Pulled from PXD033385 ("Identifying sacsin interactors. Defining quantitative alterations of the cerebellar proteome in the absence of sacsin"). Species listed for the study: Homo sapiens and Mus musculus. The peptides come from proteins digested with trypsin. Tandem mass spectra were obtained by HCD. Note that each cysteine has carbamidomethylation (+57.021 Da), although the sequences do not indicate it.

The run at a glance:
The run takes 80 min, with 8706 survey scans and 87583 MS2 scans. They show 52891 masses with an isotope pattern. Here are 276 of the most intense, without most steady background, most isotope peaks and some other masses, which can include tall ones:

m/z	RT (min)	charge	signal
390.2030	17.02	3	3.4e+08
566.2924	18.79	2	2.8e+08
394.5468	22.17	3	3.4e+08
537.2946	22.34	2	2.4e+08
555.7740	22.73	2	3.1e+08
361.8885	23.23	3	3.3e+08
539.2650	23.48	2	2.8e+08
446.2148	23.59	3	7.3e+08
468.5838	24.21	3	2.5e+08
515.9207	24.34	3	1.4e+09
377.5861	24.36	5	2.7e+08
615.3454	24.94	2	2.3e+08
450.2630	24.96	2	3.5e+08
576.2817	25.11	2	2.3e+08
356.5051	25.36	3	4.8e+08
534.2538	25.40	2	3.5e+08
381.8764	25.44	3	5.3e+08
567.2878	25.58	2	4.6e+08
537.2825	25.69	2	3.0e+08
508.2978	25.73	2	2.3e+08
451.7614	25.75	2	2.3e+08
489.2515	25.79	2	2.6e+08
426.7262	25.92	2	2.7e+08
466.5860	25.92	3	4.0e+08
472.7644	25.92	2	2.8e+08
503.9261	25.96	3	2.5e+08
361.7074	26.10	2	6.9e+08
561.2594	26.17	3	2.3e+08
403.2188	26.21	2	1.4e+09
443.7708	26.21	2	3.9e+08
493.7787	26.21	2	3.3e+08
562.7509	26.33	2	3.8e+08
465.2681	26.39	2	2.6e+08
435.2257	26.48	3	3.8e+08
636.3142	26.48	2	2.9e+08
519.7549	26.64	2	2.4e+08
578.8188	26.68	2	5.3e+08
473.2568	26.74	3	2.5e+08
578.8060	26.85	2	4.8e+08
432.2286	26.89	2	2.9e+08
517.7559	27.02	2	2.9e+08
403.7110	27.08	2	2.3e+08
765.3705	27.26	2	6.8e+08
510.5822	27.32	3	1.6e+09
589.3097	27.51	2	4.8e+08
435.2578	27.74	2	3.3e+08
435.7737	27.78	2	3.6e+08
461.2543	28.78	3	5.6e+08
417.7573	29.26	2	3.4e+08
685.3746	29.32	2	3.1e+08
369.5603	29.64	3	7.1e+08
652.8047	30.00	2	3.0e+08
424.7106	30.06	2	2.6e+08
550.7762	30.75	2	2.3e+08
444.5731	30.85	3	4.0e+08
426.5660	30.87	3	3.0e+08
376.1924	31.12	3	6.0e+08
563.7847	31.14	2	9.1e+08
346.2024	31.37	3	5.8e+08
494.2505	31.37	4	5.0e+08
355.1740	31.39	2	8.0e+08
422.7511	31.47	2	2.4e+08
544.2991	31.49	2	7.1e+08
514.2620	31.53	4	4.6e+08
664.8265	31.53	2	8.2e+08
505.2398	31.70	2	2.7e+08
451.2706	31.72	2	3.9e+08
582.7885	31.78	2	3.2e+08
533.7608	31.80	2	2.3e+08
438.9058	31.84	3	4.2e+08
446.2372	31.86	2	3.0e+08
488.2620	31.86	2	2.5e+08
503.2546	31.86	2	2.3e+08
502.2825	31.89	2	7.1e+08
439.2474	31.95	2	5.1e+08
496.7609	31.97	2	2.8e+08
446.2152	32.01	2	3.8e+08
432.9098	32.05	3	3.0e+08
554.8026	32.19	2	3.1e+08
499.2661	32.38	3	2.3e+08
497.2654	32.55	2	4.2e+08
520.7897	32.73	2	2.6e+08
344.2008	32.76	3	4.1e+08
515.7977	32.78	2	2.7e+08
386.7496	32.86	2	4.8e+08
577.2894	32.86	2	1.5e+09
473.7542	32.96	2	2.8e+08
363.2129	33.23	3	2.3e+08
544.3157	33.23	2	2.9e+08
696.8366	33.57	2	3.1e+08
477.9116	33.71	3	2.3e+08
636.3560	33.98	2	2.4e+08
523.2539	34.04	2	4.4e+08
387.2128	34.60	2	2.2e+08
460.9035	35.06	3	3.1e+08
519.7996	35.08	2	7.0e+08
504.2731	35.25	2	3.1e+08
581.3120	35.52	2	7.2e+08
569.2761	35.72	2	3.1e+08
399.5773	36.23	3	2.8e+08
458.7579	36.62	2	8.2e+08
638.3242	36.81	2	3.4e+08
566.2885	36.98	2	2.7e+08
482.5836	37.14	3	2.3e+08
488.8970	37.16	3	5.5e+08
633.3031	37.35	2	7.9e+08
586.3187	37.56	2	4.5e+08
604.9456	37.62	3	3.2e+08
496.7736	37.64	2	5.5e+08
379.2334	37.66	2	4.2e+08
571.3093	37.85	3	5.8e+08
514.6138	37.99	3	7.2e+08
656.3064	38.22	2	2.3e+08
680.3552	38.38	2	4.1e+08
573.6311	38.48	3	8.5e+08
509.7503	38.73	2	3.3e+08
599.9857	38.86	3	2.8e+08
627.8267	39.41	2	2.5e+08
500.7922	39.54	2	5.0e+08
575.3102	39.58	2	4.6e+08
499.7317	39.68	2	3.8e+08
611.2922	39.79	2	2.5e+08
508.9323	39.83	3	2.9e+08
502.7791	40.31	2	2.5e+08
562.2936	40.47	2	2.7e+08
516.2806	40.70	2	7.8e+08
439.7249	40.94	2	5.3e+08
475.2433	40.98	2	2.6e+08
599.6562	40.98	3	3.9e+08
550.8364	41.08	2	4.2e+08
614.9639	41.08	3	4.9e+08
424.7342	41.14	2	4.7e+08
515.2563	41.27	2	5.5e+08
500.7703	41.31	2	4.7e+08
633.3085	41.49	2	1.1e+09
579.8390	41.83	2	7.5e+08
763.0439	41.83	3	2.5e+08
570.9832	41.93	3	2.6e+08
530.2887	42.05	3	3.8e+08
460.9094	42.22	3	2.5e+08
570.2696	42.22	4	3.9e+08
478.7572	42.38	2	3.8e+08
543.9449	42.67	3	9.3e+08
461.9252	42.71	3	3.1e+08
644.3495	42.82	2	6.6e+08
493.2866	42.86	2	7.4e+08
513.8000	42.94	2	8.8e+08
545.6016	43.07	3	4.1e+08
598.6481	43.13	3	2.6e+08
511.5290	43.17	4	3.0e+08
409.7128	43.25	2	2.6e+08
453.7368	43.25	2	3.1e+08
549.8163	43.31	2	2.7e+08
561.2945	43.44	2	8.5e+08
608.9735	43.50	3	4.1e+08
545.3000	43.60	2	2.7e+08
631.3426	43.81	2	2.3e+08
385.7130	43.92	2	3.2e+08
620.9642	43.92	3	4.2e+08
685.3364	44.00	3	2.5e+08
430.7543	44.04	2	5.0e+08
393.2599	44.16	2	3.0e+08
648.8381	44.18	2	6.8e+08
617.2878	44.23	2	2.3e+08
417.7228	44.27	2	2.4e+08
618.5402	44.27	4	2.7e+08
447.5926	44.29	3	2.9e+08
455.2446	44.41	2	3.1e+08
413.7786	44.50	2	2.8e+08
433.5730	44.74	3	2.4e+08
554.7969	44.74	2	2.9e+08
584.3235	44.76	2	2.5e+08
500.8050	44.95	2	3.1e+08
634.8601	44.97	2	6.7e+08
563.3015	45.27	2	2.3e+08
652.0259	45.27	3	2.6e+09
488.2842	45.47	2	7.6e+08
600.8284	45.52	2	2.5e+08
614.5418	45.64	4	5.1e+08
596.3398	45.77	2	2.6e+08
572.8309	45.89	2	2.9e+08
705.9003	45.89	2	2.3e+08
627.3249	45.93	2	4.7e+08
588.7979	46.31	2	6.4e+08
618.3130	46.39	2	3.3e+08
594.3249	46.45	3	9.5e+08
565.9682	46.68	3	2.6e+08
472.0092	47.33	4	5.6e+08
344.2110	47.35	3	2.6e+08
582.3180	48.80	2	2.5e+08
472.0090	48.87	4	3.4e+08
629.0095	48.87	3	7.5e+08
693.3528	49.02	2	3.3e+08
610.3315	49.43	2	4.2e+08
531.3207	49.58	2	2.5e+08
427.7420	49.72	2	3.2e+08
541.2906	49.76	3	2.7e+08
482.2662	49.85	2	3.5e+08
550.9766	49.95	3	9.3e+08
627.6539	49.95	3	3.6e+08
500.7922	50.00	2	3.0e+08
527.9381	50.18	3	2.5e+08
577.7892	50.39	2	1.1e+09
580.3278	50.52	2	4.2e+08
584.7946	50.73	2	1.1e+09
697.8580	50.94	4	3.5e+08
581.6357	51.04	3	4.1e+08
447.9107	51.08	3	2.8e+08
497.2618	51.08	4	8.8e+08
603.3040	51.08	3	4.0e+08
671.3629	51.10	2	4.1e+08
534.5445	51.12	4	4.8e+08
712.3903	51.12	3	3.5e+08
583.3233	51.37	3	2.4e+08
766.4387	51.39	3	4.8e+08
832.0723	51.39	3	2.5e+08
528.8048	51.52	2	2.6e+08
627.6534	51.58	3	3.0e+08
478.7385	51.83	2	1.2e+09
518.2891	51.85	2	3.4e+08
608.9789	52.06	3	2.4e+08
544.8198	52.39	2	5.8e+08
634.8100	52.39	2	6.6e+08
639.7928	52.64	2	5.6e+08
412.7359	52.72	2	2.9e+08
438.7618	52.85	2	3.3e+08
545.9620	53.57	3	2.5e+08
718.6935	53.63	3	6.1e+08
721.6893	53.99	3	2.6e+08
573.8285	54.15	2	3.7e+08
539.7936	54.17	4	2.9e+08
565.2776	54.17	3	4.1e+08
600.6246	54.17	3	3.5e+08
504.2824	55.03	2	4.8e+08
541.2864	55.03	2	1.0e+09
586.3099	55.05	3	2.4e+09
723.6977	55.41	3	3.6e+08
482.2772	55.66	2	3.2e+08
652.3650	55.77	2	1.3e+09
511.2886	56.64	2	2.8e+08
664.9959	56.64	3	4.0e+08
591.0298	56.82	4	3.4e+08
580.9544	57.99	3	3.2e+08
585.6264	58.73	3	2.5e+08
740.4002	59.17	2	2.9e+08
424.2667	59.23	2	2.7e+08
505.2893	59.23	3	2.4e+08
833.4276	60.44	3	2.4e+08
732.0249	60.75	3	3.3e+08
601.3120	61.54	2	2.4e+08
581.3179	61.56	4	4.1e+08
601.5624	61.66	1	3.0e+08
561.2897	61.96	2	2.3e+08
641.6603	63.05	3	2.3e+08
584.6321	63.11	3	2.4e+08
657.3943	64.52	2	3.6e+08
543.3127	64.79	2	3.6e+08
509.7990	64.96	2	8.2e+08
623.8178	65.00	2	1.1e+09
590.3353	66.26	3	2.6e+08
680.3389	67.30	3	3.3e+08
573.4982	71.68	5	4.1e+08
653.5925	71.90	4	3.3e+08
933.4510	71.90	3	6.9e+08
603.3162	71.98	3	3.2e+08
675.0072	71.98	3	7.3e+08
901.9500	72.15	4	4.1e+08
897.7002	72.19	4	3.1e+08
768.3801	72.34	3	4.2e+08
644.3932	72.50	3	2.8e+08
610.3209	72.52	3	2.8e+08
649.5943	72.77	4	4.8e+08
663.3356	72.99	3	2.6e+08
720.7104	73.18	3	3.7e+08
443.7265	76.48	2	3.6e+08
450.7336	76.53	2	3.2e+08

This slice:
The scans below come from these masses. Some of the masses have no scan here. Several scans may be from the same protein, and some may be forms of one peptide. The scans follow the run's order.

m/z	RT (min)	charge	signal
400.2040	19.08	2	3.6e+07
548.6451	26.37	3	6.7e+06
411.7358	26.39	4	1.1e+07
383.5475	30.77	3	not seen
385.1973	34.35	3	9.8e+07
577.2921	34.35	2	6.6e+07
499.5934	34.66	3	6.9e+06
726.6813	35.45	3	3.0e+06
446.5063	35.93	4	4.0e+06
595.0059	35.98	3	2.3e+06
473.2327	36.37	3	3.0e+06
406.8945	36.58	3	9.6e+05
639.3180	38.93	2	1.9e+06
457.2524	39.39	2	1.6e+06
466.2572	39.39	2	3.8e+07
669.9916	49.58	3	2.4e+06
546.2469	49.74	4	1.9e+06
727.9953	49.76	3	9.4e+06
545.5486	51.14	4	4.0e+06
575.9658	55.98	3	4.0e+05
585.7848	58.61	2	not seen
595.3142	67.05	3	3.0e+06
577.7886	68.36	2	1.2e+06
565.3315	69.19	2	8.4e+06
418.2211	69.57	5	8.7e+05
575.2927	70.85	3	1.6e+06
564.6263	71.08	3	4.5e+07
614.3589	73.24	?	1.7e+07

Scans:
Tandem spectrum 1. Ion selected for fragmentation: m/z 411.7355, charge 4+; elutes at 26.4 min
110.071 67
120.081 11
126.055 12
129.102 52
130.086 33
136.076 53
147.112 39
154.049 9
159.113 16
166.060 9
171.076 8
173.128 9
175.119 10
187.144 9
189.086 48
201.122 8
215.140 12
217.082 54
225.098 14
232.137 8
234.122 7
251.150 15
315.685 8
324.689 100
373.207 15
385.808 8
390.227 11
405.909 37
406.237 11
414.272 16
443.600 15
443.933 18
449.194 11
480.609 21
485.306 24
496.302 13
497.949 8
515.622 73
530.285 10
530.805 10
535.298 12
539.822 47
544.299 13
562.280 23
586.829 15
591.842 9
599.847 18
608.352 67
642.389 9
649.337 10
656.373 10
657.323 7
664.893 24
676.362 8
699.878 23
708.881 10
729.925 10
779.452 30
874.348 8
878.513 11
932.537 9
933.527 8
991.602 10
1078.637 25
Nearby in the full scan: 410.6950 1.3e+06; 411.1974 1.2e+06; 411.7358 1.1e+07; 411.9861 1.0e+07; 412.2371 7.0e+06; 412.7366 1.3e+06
Best hit: VSEIHSLVHRLPEK
How sure: 99%
Fragment matches: 110.071: immonium H, 129.102: y1-18, 130.086: y1-17, 147.112: y1, 159.113: a2, 173.128: SL-28 internal, 189.086: SE-28 internal, 201.122: SL internal, 217.082: SE internal, 225.098: HS internal, 251.150: IH internal, 373.207: y3, 390.227: y6^2+, 405.909: y10^3+, 443.600: y11^3+, 443.933: y11^3+ 13C, 496.302: y8^2+, 515.622: y13^3+, 539.822: y9^2+, 608.352: y10^2+, 642.389: y5, 656.373: y11-17^2+, 664.893: y11^2+, 779.452: y6, 878.513: y7, 991.602: y8, 1078.637: y9

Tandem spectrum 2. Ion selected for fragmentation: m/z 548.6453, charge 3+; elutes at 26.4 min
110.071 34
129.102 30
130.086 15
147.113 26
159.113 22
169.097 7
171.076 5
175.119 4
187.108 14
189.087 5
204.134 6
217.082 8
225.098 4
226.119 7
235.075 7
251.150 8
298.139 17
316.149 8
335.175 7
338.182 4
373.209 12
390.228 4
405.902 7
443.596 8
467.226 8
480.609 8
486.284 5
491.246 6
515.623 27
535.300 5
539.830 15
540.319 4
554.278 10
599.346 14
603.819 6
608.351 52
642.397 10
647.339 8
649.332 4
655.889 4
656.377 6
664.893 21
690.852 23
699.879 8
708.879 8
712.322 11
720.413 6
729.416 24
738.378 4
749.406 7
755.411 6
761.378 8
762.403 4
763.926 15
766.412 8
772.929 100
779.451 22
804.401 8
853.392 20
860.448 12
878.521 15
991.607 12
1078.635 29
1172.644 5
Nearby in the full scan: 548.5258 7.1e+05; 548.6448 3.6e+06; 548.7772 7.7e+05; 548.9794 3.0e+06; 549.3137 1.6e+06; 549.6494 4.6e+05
Same neutral mass as scan 1, in a different charge state and at about the same time. Shared peaks include that scan's y7, y8, y9, y9^2+, y10^2+, y11^2+, y11^3+ and y13^3+.
Best hit: VSEIHSLVHRLPEK
How sure: 99%
Fragment matches: 110.071: immonium H, 129.102: y1-18, 130.086: y1-17, 147.113: y1, 159.113: a2, 169.097: b2-18, 187.108: b2, 189.087: SE-28 internal, 217.082: SE internal, 225.098: HS internal, 251.150: IH internal, 298.139: b3-18, 316.149: b3, 338.182: IHS internal, 373.209: y3, 390.228: y6^2+, 443.596: y11^3+, 467.226: SEIH internal, 486.284: y4, 515.623: y13^3+, 539.830: y9^2+, 599.346: y10-18^2+, 608.351: y10^2+, 642.397: y5, 655.889: y11-18^2+, 656.377: y11-17^2+, 664.893: y11^2+, 720.413: y12-18^2+, 729.416: y12^2+, 749.406: b13^2+, 763.926: y13-18^2+, 766.412: b7, 772.929: y13^2+, 779.451: y6, 878.521: y7, 991.607: y8, 1078.635: y9

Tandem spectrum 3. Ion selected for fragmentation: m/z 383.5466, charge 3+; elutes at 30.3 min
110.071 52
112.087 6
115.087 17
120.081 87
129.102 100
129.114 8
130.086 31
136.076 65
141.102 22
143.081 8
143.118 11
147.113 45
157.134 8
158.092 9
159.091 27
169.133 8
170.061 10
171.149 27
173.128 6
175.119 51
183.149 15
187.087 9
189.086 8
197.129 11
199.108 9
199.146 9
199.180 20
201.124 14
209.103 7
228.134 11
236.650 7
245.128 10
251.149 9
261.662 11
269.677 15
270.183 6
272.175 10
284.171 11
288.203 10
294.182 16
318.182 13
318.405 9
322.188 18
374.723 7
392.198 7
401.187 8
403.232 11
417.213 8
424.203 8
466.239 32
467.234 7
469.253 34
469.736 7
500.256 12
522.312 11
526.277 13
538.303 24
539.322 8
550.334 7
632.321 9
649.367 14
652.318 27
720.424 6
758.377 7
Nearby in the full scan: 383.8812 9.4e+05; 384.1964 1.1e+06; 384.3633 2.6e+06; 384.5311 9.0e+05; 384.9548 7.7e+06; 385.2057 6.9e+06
Best hit: KKYPYFFR
How sure: 98%
Fragment matches: 112.087: immonium R-17, 120.081: immonium F, 129.102: b2^2+, 129.114: immonium R, 136.076: immonium Y, 158.092: y1-17, 175.119: y1, 322.188: y2, 403.232: b3-17, 469.253: y3, 632.321: y4

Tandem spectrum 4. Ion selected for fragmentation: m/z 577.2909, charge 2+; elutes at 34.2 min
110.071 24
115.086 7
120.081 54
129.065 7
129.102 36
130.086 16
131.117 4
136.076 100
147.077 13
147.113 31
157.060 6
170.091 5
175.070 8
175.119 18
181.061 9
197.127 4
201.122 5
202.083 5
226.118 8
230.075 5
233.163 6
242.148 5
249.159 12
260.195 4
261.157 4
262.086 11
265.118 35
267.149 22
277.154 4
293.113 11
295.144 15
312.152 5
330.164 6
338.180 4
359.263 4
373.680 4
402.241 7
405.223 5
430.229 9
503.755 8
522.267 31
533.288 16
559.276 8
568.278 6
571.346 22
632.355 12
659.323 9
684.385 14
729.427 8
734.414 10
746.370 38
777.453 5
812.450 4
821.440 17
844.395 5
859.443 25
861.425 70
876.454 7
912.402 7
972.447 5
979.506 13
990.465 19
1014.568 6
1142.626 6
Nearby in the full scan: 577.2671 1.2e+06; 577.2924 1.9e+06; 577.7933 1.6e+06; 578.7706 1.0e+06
Best hit: FFLSHPSYR
How sure: 85%
Fragment matches: 110.071: immonium H, 120.081: immonium F, 136.076: immonium Y, 175.119: y1, 201.122: LS internal, 233.163: FL-28 internal, 261.157: FL internal, 267.149: a2, 295.144: b2, 330.164: y5^2+, 338.180: y2, 373.680: y6^2+, 430.229: y7^2+, 503.755: y8^2+, 522.267: y4, 568.278: precursor-18^2+, 659.323: y5, 746.370: y6, 859.443: y7

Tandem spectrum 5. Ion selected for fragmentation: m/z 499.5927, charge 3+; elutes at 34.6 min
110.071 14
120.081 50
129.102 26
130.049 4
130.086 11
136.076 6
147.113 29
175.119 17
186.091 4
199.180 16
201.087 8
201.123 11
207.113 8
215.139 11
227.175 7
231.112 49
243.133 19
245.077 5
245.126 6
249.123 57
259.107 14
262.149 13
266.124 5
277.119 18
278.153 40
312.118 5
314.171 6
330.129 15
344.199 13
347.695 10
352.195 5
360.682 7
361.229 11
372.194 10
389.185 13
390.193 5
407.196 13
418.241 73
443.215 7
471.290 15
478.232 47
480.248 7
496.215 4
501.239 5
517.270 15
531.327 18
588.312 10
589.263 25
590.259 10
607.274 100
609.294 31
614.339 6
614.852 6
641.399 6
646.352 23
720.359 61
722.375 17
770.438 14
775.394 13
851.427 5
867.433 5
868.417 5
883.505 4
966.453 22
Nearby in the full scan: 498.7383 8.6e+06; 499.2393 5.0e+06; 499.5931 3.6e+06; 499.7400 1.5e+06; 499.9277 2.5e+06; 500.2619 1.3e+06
Best hit: ITHQELEDLGVSR
How sure: 99%
Fragment matches: 110.071: immonium H, 175.119: y1, 215.139: b2, 245.126: y2-17, 262.149: y2, 352.195: b3, 418.241: y4, 496.215: THQE internal, 531.327: y5, 609.294: b5, 646.352: y6, 775.394: y7, 851.427: b7, 966.453: b8
Probably co-isolated: EFIEAEMK (2+), giving 147.113: y1, 277.119: b2, 278.153: y2, 407.196: y3, 478.232: y4, 607.274: y5, 720.359: y6, 867.433: y7

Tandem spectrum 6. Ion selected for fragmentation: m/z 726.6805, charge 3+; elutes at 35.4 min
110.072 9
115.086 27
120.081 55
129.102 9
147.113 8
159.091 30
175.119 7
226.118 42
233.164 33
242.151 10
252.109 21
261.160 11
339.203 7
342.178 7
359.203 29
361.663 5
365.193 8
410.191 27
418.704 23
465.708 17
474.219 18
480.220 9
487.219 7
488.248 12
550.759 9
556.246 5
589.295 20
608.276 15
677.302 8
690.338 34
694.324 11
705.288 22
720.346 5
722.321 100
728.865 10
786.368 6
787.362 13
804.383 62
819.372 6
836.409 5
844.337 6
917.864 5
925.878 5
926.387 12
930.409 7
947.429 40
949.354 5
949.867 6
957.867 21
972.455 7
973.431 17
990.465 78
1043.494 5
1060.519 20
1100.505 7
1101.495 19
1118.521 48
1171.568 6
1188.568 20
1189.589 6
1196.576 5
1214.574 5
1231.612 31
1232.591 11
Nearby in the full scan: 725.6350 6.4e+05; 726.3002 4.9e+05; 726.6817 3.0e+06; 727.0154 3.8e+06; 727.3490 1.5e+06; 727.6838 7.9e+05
Best hit: NHLDQNPQLQWNTTEPSR
How sure: 99%
Fragment matches: 110.072: immonium H, 159.091: immonium W, 175.119: y1, 226.118: PQ internal, 242.151: QL internal, 252.109: b2, 339.203: PQL internal, 342.178: y3-17, 359.203: y3, 361.663: b6^2+, 365.193: b3, 410.191: b7^2+, 465.708: b8-17^2+, 474.219: b8^2+, 480.220: b4, 487.219: y8-17^2+, 488.248: y4, 550.759: y9-18^2+, 589.295: y5, 608.276: b5, 690.338: y6, 694.324: a6, 705.288: b6-17, 720.346: y12-17^2+, 722.321: b6, 728.865: y12^2+, 786.368: y7-18, 787.362: y7-17, 804.383: y7, 819.372: b7, 930.409: b8-17, 947.429: b8, 972.455: y8-18, 973.431: y8-17, 990.465: y8, 1043.494: b9-17, 1060.519: b9, 1100.505: y9-18, 1101.495: y9-17, 1118.521: y9, 1188.568: b10, 1214.574: y10-17, 1231.612: y10

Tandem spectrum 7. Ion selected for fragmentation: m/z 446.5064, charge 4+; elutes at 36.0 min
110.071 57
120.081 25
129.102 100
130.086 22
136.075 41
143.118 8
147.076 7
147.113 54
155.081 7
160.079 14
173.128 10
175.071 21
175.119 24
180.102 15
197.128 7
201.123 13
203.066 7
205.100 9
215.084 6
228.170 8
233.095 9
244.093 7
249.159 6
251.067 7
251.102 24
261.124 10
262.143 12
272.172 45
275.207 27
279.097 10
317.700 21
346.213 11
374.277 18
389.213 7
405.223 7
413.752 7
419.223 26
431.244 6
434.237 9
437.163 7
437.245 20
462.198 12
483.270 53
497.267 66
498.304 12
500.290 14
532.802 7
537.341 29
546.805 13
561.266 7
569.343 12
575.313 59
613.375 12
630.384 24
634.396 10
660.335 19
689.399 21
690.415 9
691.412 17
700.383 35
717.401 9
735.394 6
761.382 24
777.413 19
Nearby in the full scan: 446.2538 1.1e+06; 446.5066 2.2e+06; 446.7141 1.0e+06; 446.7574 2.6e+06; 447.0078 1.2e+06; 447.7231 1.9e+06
Best hit: IRIDAMHGVVGPYVKK
How sure: 99%
Fragment matches: 110.071: immonium H, 129.102: y1-18, 130.086: y1-17, 136.075: immonium Y, 147.113: y1, 155.081: GP internal, 228.170: VK internal, 261.124: PY internal, 275.207: y2, 317.700: y5^2+, 346.213: y6^2+, 374.277: y3, 419.223: b7^2+, 497.267: b9^2+, 498.304: b4, 537.341: y4, 546.805: b10^2+, 569.343: b5, 575.313: b11^2+, 634.396: y5, 691.412: y6, 700.383: b6

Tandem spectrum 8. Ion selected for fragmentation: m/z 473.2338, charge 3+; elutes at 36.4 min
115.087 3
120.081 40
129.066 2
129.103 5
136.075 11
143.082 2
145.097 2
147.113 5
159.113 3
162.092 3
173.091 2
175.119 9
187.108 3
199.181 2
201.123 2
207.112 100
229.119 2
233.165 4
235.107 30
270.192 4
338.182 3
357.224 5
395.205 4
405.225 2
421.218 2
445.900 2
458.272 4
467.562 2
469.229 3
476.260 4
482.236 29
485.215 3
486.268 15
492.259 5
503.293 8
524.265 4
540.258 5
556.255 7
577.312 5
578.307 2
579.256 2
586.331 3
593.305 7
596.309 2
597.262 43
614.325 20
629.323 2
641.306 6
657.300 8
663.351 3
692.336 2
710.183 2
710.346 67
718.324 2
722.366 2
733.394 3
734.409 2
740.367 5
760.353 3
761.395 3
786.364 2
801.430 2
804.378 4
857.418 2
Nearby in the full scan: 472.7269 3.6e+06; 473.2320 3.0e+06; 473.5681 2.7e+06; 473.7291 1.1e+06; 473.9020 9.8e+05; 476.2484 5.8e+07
Best hit: RISEQFTAM[+31.9898]FR
How sure: 90%
Fragment matches: 120.081: immonium F, 175.119: y1, 270.192: b2, 357.224: b3, 458.272: a4, 467.562: precursor-17^3+, 485.215: y3, 486.268: b4, 556.255: y4, 586.331: a5, 596.309: b5-18, 614.325: b5, 657.300: y5, 733.394: a6, 761.395: b6, 786.364: y6-18, 804.378: y6

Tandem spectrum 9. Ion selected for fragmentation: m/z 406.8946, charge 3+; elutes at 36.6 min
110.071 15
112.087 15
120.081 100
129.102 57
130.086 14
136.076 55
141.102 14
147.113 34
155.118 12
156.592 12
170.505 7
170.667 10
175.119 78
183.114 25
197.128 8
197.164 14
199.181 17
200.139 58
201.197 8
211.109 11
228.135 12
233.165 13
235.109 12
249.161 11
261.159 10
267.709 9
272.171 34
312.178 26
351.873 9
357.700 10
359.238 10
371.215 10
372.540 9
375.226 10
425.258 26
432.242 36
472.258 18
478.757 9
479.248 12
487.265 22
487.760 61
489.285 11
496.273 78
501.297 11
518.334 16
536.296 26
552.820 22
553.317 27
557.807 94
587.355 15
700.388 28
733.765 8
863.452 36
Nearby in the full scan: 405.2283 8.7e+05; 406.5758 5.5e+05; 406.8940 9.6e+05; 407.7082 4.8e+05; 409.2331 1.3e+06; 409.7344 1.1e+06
Best hit: NLQNFITGRR
How sure: 99%
Fragment matches: 112.087: immonium R-17, 120.081: immonium F, 175.119: y1, 200.139: a2, 211.109: b2-17, 228.135: b2, 233.165: FI-28 internal, 261.159: FI internal, 371.215: y3-17, 375.226: y6^2+, 432.242: y7^2+, 472.258: y4-17, 487.265: y8-18^2+, 487.760: y8-17^2+, 489.285: y4, 496.273: y8^2+, 552.820: y9^2+, 553.317: y9^2+ 13C

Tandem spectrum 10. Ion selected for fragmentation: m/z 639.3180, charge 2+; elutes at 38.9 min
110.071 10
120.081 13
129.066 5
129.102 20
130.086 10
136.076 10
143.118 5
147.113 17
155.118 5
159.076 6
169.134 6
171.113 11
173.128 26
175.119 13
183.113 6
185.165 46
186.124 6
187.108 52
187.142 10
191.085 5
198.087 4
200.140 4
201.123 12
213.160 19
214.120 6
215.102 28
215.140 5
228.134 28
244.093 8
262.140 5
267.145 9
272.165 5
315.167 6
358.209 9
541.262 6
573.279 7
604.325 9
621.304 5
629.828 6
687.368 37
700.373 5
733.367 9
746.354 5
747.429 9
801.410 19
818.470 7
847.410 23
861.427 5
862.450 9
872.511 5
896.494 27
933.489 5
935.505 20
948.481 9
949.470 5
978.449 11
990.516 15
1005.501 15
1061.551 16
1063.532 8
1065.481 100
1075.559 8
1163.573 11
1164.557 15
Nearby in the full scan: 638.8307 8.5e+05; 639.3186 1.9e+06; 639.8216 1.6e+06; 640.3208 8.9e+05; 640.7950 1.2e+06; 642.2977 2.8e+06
Best hit: LGTGFNPNTLDK picked at isotope +1
How sure: 45%
Fragment matches: 120.081: immonium F, 129.102: y1-18, 130.086: y1-17, 143.118: a2, 147.113: y1, 171.113: b2, 262.140: y2, 629.828: precursor-18^2+, 687.368: y6, 801.410: y7, 948.481: y8, 1005.501: y9, 1163.573: y11
Probably co-isolated: IVSMNENMALR (2+), giving 175.119: y1, 213.160: b2, 604.325: y5, 733.367: y6, 847.410: y7, 978.449: y8, 1065.481: y9, 1164.557: y10

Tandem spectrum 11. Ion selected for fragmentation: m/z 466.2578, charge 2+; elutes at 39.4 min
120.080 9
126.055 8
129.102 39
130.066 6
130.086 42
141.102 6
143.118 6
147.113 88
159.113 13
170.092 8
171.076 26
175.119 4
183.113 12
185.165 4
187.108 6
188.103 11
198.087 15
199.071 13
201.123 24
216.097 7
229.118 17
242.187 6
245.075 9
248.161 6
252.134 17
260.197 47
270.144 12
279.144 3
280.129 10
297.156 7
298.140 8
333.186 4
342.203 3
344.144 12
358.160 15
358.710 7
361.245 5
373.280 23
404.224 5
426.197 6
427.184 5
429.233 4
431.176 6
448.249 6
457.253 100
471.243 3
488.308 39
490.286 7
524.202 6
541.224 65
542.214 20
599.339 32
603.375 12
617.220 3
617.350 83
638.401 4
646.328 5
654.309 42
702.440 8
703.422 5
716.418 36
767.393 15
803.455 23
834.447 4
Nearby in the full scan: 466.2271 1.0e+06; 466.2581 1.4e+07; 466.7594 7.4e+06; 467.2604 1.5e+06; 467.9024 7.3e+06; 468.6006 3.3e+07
Best hit: QSVEDILK
How sure: 99%
Fragment matches: 129.102: y1-18, 130.086: y1-17, 147.113: y1, 159.113: SV-28 internal, 187.108: SV internal, 188.103: a2, 198.087: b2-18, 199.071: b2-17, 201.123: VE-28 internal, 216.097: b2, 229.118: VE internal, 242.187: y2-18, 245.075: ED internal, 260.197: y2, 297.156: b3-18, 298.140: b3-17, 342.203: DIL internal, 344.144: VED internal, 358.160: EDI internal, 358.710: y6^2+, 373.280: y3, 426.197: b4-18, 427.184: b4-17, 431.176: SVED internal, 457.253: precursor-18^2+, 471.243: EDIL internal, 488.308: y4, 541.224: b5-18, 542.214: b5-17, 599.339: y5-18, 617.350: y5, 654.309: b6-18, 716.418: y6, 767.393: b7-18, 803.455: y7

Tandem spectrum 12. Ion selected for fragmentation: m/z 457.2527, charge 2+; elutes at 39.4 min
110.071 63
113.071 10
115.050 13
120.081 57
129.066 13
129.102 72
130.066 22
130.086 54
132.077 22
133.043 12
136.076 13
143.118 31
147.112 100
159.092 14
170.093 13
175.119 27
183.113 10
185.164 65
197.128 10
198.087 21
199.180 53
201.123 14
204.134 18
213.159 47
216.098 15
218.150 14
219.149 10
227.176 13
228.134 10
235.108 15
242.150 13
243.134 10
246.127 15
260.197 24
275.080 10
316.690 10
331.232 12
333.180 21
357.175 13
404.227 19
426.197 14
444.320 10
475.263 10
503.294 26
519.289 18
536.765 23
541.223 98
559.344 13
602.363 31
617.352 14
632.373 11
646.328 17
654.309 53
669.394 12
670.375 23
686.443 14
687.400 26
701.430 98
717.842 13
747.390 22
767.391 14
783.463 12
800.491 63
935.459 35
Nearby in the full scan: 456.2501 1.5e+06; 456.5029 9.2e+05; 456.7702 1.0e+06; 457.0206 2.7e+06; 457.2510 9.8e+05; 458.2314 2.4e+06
Best hit: QS[-18.0106]VEDILK
How sure: 30%
Not ruled out: QSVE[-18.0106]DILK (25%); QSVED[-18.0106]ILK (20%)
Fragment matches for the first candidate: 129.102: y1-18, 130.086: y1-17, 147.112: y1, 170.093: a2, 198.087: b2, 260.197: y2, 426.197: b4, 541.223: b5, 617.352: y5, 654.309: b6, 767.391: b7

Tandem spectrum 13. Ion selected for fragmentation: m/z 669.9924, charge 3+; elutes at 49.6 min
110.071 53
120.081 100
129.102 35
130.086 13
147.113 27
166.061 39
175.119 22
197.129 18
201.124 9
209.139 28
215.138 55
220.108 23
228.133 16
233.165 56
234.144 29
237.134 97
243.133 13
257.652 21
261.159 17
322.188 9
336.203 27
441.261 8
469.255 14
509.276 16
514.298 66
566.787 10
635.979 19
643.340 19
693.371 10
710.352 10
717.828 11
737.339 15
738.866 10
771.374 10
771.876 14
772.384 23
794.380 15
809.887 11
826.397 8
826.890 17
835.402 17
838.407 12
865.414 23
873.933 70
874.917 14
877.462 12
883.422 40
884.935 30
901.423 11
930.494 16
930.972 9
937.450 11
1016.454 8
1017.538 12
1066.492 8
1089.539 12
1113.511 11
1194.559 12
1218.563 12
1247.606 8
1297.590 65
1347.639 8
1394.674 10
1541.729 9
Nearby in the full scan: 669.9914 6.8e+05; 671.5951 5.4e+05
Best hit: ELFALHPSPDEEEPIER
How sure: 99%
Fragment matches: 110.071: immonium H, 120.081: immonium F, 175.119: y1, 215.138: a2, 243.133: b2, 257.652: y4^2+, 322.188: ALH internal, 469.255: FALH internal, 514.298: y4, 643.340: y5, 693.371: b6-18, 717.828: y12^2+, 772.384: y6, 809.887: y14^2+, 874.917: y15-17^2+, 877.462: b8-18, 883.422: y15^2+, 901.423: y7, 1016.454: y8, 1089.539: b10-18, 1113.511: y9, 1297.590: y11
Probably co-isolated: FIAAQGPKQETVNDFWR (3+), giving 261.159: b2, 737.339: y5, 937.450: y7, 1066.492: y8, 1194.559: y9

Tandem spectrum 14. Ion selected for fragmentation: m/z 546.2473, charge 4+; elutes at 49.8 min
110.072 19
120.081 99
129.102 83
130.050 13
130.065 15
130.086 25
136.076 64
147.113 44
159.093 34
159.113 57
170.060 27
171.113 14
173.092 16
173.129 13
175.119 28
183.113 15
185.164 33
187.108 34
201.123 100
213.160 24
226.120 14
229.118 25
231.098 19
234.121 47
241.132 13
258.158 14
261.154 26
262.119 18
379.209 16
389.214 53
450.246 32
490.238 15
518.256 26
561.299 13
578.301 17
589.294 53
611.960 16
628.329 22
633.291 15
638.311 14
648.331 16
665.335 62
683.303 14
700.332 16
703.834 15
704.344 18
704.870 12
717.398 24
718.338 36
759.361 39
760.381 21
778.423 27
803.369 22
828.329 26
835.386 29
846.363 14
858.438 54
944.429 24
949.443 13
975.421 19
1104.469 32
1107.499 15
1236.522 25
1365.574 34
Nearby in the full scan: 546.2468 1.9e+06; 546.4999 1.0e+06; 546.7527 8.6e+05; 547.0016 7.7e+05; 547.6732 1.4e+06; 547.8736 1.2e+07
Best hit: NFFTRYDYEEVEAEGANK
How sure: 99%
Fragment matches: 120.081: immonium F, 129.102: y1-18, 130.086: y1-17, 136.076: immonium Y, 147.113: y1, 234.121: a2, 261.154: y2, 262.119: b2, 389.214: y4, 518.256: y5, 589.294: y6, 648.331: b5-18, 700.332: y7-18, 718.338: y7, 944.429: b7, 1107.499: b8, 1236.522: b9, 1365.574: b10

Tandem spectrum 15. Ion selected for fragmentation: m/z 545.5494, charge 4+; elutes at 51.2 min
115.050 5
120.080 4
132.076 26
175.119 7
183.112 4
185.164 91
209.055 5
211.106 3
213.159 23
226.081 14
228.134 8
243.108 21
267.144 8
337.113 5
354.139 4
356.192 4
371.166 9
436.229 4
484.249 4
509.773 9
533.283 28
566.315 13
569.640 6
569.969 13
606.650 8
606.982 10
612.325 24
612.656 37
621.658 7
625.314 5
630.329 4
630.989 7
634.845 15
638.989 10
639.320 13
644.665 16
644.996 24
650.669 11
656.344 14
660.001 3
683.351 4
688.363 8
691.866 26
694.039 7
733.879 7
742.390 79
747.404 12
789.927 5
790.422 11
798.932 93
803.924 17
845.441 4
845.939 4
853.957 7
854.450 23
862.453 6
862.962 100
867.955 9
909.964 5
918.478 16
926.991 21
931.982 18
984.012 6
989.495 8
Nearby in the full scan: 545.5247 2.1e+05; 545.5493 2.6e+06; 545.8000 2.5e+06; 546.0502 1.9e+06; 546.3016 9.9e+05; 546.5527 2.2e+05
Best hit: VLNQQLTNHIRDTLPNFR
How sure: 99%
Fragment matches: 120.080: immonium F, 175.119: y1, 185.164: a2, 213.159: b2, 228.134: LN internal, 243.108: NQ internal, 267.144: y4^2+, 356.192: LNQ internal, 371.166: NQQ internal, 436.229: y3, 484.249: LNQQ internal, 509.773: y8^2+, 533.283: y4, 566.315: y9^2+, 634.845: y10^2+, 656.344: y16^3+, 683.351: y11-17^2+, 691.866: y11^2+, 694.039: y17^3+, 733.879: y12-17^2+, 742.390: y12^2+, 789.927: y13-18^2+, 790.422: y13-17^2+, 798.932: y13^2+, 853.957: y14-18^2+, 854.450: y14-17^2+, 862.962: y14^2+, 918.478: y15-17^2+, 926.991: y15^2+, 984.012: y16^2+

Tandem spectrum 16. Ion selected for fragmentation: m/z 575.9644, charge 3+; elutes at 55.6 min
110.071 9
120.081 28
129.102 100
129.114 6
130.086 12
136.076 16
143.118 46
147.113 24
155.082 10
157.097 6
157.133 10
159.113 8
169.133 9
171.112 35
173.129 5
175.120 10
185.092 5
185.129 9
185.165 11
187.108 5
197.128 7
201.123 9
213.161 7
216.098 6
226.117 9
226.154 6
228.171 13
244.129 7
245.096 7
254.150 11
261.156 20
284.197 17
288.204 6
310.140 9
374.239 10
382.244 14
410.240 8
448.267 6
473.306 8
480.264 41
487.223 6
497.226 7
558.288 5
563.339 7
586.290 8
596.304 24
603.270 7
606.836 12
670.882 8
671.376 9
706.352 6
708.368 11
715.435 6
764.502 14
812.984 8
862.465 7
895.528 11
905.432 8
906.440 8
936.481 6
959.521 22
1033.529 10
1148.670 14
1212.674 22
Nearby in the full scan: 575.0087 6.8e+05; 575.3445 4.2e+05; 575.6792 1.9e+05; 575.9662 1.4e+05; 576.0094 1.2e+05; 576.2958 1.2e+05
Best hit: VPVGDQPPDIEYQIR
How sure: 90%
Fragment matches: 129.114: immonium R, 136.076: immonium Y, 169.133: a2, 175.120: y1, 197.128: b2, 288.204: y2, 596.304: b6, 708.368: y5, 905.432: b9, 906.440: b9 13C, 936.481: y7, 1033.529: y8

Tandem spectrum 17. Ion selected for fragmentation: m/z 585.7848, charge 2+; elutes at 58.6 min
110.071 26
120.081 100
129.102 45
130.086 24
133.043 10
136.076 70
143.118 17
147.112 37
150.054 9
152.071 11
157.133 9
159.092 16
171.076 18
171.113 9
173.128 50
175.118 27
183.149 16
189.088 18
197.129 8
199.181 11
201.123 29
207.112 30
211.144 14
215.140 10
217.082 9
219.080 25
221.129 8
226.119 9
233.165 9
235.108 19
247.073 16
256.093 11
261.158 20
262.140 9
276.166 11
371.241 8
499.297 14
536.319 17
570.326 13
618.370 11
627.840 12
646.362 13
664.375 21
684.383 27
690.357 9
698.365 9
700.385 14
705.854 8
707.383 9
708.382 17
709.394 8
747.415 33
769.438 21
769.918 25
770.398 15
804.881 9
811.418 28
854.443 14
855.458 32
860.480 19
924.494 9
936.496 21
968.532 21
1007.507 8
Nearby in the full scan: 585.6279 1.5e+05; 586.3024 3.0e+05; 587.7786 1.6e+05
Best hit: DMIM[+15.9949]QFITR
How sure: 99%
Fragment matches: 120.081: immonium F, 175.118: y1, 219.080: a2, 247.073: b2, 276.166: y2, 371.241: y3-18, 536.319: y4, 646.362: y5-18, 664.375: y5, 747.415: y6-64, 924.494: y7

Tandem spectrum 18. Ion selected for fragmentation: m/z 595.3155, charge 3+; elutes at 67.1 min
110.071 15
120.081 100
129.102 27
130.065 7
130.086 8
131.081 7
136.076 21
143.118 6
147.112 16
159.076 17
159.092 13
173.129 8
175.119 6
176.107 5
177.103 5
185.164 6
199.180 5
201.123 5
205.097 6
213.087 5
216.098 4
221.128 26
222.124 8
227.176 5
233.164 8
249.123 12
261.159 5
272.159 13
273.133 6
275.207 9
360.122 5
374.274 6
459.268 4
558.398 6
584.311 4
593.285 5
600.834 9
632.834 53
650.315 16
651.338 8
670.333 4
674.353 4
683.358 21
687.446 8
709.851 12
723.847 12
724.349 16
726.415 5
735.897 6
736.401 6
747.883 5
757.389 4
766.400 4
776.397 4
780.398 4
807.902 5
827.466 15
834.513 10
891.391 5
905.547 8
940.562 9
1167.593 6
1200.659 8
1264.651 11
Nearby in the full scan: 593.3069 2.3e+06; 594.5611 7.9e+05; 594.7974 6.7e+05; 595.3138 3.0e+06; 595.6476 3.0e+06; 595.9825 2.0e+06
Best hit: TGLFTPDM[+15.9949]AFEAIVKK
How sure: 99%
Fragment matches: 120.081: immonium F, 129.102: y1-18, 130.086: y1-17, 131.081: a2, 147.112: y1, 159.076: b2, 213.087: PD internal, 221.128: FT-28 internal, 233.164: LF-28 internal, 249.123: FT internal, 261.159: LF internal, 272.159: b3, 275.207: y2, 360.122: PDM[+15.9949] internal, 374.274: y3, 558.398: y5, 584.311: y10^2+, 600.834: y11-64^2+, 632.834: y11^2+, 674.353: y12-18^2+, 683.358: y12^2+, 687.446: y6, 747.883: y13-18^2+, 834.513: y7, 905.547: y8, 1167.593: y10, 1200.659: y11-64, 1264.651: y11

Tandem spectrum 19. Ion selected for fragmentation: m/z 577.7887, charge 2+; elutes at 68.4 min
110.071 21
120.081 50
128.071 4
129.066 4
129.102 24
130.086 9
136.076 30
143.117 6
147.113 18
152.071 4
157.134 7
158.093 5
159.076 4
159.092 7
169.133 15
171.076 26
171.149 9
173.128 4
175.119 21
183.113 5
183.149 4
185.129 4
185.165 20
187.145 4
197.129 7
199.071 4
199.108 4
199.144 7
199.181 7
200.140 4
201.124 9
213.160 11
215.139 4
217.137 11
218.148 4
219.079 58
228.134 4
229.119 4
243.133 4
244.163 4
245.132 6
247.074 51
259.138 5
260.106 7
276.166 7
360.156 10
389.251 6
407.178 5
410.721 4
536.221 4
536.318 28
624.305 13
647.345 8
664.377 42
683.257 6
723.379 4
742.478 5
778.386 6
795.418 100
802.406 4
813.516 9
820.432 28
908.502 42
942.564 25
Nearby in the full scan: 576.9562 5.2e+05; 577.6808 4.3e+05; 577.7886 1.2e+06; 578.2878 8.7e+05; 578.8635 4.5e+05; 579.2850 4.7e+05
Relative to scan 17, this peptide measures about 15.99 Da lighter. The peaks in common include that scan's b2, y1, y2, y4 and y5. Shifted by that mass: that scan's y7 to 908.502.
Best hit: DMIMQFITR
How sure: 99%
Fragment matches: 120.081: immonium F, 158.093: y1-17, 175.119: y1, 187.145: IT-28 internal, 197.129: IT-18 internal, 215.139: IT internal, 217.137: MI-28 internal, 219.079: a2, 245.132: MI internal, 247.074: b2, 259.138: y2-17, 260.106: MQ internal, 276.166: y2, 360.156: b3, 389.251: y3, 407.178: MQF internal, 536.318: y4, 647.345: y5-17, 664.377: y5, 778.386: y6-17, 795.418: y6, 908.502: y7

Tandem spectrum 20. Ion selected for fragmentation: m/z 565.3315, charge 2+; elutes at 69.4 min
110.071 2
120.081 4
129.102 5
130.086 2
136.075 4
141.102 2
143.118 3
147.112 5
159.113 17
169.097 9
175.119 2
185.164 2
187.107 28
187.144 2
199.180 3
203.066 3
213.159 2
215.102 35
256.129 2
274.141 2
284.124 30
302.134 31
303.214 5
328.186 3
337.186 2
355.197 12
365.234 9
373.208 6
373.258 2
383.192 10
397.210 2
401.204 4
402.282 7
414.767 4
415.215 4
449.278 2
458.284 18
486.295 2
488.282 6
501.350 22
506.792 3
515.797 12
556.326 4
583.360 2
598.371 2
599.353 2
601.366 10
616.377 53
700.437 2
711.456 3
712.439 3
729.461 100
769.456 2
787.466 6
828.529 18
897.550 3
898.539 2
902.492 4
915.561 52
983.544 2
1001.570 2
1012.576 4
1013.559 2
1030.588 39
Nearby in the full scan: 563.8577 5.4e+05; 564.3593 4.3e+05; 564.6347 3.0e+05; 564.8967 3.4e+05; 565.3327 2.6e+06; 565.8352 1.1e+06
Best hit: VDSVLDVVRK
How sure: 99%
Fragment matches: 129.102: y1-18, 130.086: y1-17, 147.112: y1, 185.164: VL-28 internal, 187.107: a2, 203.066: DS internal, 213.159: VL internal, 215.102: b2, 274.141: a3, 284.124: b3-18, 302.134: b3, 303.214: y2, 328.186: VLD internal, 365.234: y6^2+, 373.208: a4, 383.192: b4-18, 401.204: b4, 402.282: y3, 414.767: y7^2+, 415.215: DSVL internal, 449.278: y8-18^2+, 458.284: y8^2+, 501.350: y4, 506.792: y9-18^2+, 515.797: y9^2+, 556.326: precursor-18^2+, 598.371: y5-18, 599.353: y5-17, 616.377: y5, 711.456: y6-18, 712.439: y6-17, 729.461: y6, 828.529: y7, 897.550: y8-18, 898.539: y8-17, 915.561: y8, 983.544: b9, 1012.576: y9-18, 1013.559: y9-17, 1030.588: y9

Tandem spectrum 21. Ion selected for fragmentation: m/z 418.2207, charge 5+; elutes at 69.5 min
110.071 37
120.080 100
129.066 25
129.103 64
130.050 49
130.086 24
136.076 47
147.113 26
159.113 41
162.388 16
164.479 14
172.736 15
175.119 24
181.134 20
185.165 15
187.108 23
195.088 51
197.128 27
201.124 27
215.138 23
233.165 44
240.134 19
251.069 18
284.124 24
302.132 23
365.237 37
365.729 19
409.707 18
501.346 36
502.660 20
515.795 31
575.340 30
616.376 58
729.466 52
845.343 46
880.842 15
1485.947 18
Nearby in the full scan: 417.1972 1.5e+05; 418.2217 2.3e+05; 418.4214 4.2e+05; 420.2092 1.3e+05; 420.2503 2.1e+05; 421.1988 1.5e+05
Compared with scan 20, this peptide measures about 957.42 Da heavier. The peaks in common include that scan's y1, y4, y5, y6, y6^2+ and y9^2+.
Best hit: GHYTEGAELVDSVLDVVRK
How sure: 90%
Fragment matches: 110.071: immonium H, 129.103: y1-18, 130.086: y1-17, 136.076: immonium Y, 147.113: y1, 195.088: b2, 365.237: y6^2+, 501.346: y4, 515.795: y9^2+, 616.376: y5, 729.466: y6, 845.343: b8

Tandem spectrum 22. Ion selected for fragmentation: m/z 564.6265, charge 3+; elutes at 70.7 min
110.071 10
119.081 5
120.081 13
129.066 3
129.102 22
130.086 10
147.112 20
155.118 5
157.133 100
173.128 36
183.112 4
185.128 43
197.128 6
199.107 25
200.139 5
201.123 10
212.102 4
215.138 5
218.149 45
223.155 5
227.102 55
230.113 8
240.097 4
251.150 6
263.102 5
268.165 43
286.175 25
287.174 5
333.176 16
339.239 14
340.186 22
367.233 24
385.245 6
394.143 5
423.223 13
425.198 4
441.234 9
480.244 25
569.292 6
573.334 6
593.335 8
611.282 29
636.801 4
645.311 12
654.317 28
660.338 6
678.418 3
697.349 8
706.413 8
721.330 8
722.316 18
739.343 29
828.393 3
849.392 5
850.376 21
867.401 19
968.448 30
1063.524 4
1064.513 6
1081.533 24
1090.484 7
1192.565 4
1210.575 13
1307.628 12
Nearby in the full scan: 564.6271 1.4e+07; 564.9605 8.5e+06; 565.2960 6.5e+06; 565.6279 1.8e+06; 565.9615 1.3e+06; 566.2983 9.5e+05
Best hit: ALTVPELTQQMFDAK
How sure: 99%
Fragment matches: 120.081: immonium F, 129.102: y1-18, 130.086: y1-17, 147.112: y1, 157.133: a2, 185.128: b2, 197.128: VP internal, 199.107: PE-28 internal, 200.139: y2-18, 201.123: y2-17, 212.102: TQ-18 internal, 215.138: LT internal, 218.149: y2, 227.102: PE internal, 230.113: TQ internal, 263.102: FD internal, 268.165: b3-18, 286.175: b3, 333.176: y3, 340.186: PEL internal, 367.233: b4-18, 385.245: b4, 394.143: MFD internal, 425.198: y7-18^2+, 441.234: PELT internal, 480.244: y4, 569.292: PELTQ internal, 611.282: y5, 645.311: y11-18^2+, 654.317: y11^2+, 697.349: PELTQQ internal, 706.413: b7-18, 721.330: y6-18, 722.316: y6-17, 739.343: y6, 849.392: y7-18, 850.376: y7-17, 867.401: y7, 968.448: y8, 1063.524: y9-18, 1064.513: y9-17, 1081.533: y9, 1192.565: y10-18, 1210.575: y10, 1307.628: y11

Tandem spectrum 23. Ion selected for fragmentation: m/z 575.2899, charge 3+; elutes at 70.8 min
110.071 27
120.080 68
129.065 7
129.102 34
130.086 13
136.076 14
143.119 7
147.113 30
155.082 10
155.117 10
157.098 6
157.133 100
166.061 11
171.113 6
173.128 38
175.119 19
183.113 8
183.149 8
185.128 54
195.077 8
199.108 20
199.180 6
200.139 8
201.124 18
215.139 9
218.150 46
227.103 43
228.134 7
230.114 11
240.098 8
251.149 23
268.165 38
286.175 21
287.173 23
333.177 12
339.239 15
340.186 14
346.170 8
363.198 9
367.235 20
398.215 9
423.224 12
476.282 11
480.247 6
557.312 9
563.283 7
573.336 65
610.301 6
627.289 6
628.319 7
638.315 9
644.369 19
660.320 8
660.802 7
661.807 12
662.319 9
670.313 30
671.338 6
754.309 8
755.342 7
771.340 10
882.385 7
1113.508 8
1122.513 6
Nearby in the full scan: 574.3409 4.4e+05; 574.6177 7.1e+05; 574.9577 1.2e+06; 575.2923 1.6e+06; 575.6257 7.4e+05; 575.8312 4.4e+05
Against scan 22, this peptide measures about 31.99 Da heavier. Shared peaks include that scan's b2, b3, y1, y2, y3 and y4. Shifted by that mass, divided by the ion's charge: scan 22's y6 to 771.340, y9 to 1113.508, y11^2+ to 670.313.
Best hit: ALTVPELTQQM[+31.9898]FDAK
How sure: 90%
Fragment matches: 120.080: immonium F, 129.102: y1-18, 130.086: y1-17, 147.113: y1, 157.133: a2, 185.128: b2, 199.108: PE-28 internal, 200.139: y2-18, 201.124: y2-17, 215.139: LT internal, 218.150: y2, 227.103: PE internal, 230.114: TQ internal, 268.165: b3-18, 286.175: b3, 333.177: y3, 340.186: PEL internal, 367.235: b4-18, 480.247: y4, 661.807: y11-17^2+, 670.313: y11^2+, 754.309: y6-17, 771.340: y6, 1113.508: y9

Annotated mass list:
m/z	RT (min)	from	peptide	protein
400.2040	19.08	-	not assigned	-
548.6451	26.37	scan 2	VSEIHSLVHRLPEK	Arhgap26
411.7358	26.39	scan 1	VSEIHSLVHRLPEK	Arhgap26
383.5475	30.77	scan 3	KKYPYFFR	Gabbr2
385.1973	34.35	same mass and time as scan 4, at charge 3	FFLSHPSYR	Dnm1
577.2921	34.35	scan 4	FFLSHPSYR	Dnm1
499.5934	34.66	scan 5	ITHQELEDLGVSR	Cnksr2
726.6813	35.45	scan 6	NHLDQNPQLQWNTTEPSR	Gabbr2
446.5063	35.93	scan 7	IRIDAMHGVVGPYVKK	Pgm1
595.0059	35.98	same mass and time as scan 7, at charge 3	IRIDAMHGVVGPYVKK	Pgm1
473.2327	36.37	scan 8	RISEQFTAM[+31.9898]FR	Tubb4b (or a close relative)
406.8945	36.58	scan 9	NLQNFITGRR	Cnksr2
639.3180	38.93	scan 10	LGTGFNPNTLDK picked at isotope +1 (only a guess)	Dock7, if the peptide is right
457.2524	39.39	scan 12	QS[-18.0106]VEDILK (only a guess)	Pgm1, if the peptide is right
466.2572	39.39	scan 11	QSVEDILK	Pgm1
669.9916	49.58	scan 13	ELFALHPSPDEEEPIER	Dock7
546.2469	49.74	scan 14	NFFTRYDYEEVEAEGANK	Pgm1
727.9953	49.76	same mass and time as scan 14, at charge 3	NFFTRYDYEEVEAEGANK	Pgm1
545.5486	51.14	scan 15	VLNQQLTNHIRDTLPNFR	Dnm3
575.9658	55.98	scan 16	VPVGDQPPDIEYQIR	Dnm3
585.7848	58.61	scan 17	DMIM[+15.9949]QFITR	Dnm3
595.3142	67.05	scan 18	TGLFTPDM[+15.9949]AFEAIVKK	Dnm3 (or a close relative)
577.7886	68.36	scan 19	DMIMQFITR	Dnm3
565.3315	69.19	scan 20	VDSVLDVVRK	Tubb4b (or a close relative)
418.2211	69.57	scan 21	GHYTEGAELVDSVLDVVRK	Tubb4b (or a close relative)
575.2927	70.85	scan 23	ALTVPELTQQM[+31.9898]FDAK	Tubb4b (or a close relative)
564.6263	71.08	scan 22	ALTVPELTQQMFDAK	Tubb4b (or a close relative)
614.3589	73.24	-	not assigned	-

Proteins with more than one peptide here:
- Scans 3 and 6: 2 peptides of Gamma-aminobutyric acid type B receptor subunit 2 (Gabbr2, Q80T41). These scans cover residues 166-173 and 855-872 of its 940 residues.
- Scans 5 and 9: 2 peptides of Connector enhancer of kinase suppressor of ras 2 (Cnksr2, Q80YA9). These scans cover residues 47-59 and 98-107 of its 1032 residues.
- Scans 7, 11 and 14: 3 peptides of Phosphoglucomutase-1 (Pgm1, Q9D0F9). These scans cover residues 220-235, 407-414 and 423-440 of its 562 residues. Scan 12 may belong here too.
- Scans 8, 20, 21, 22 and 23: 4 peptides of Tubulin beta-4B chain (Tubb4b, P68372). These scans cover residues 104-122, 283-297 and 380-390 of its 445 residues. Each could also come from a close relative.
- Scans 15, 16, 17, 18 and 19: 4 peptides of Dynamin-3 (Dnm3, Q8BZ98). These scans cover residues 143-166, 280-297 and 400-415 of its 863 residues. 1 of the peptides could also come from a close relative.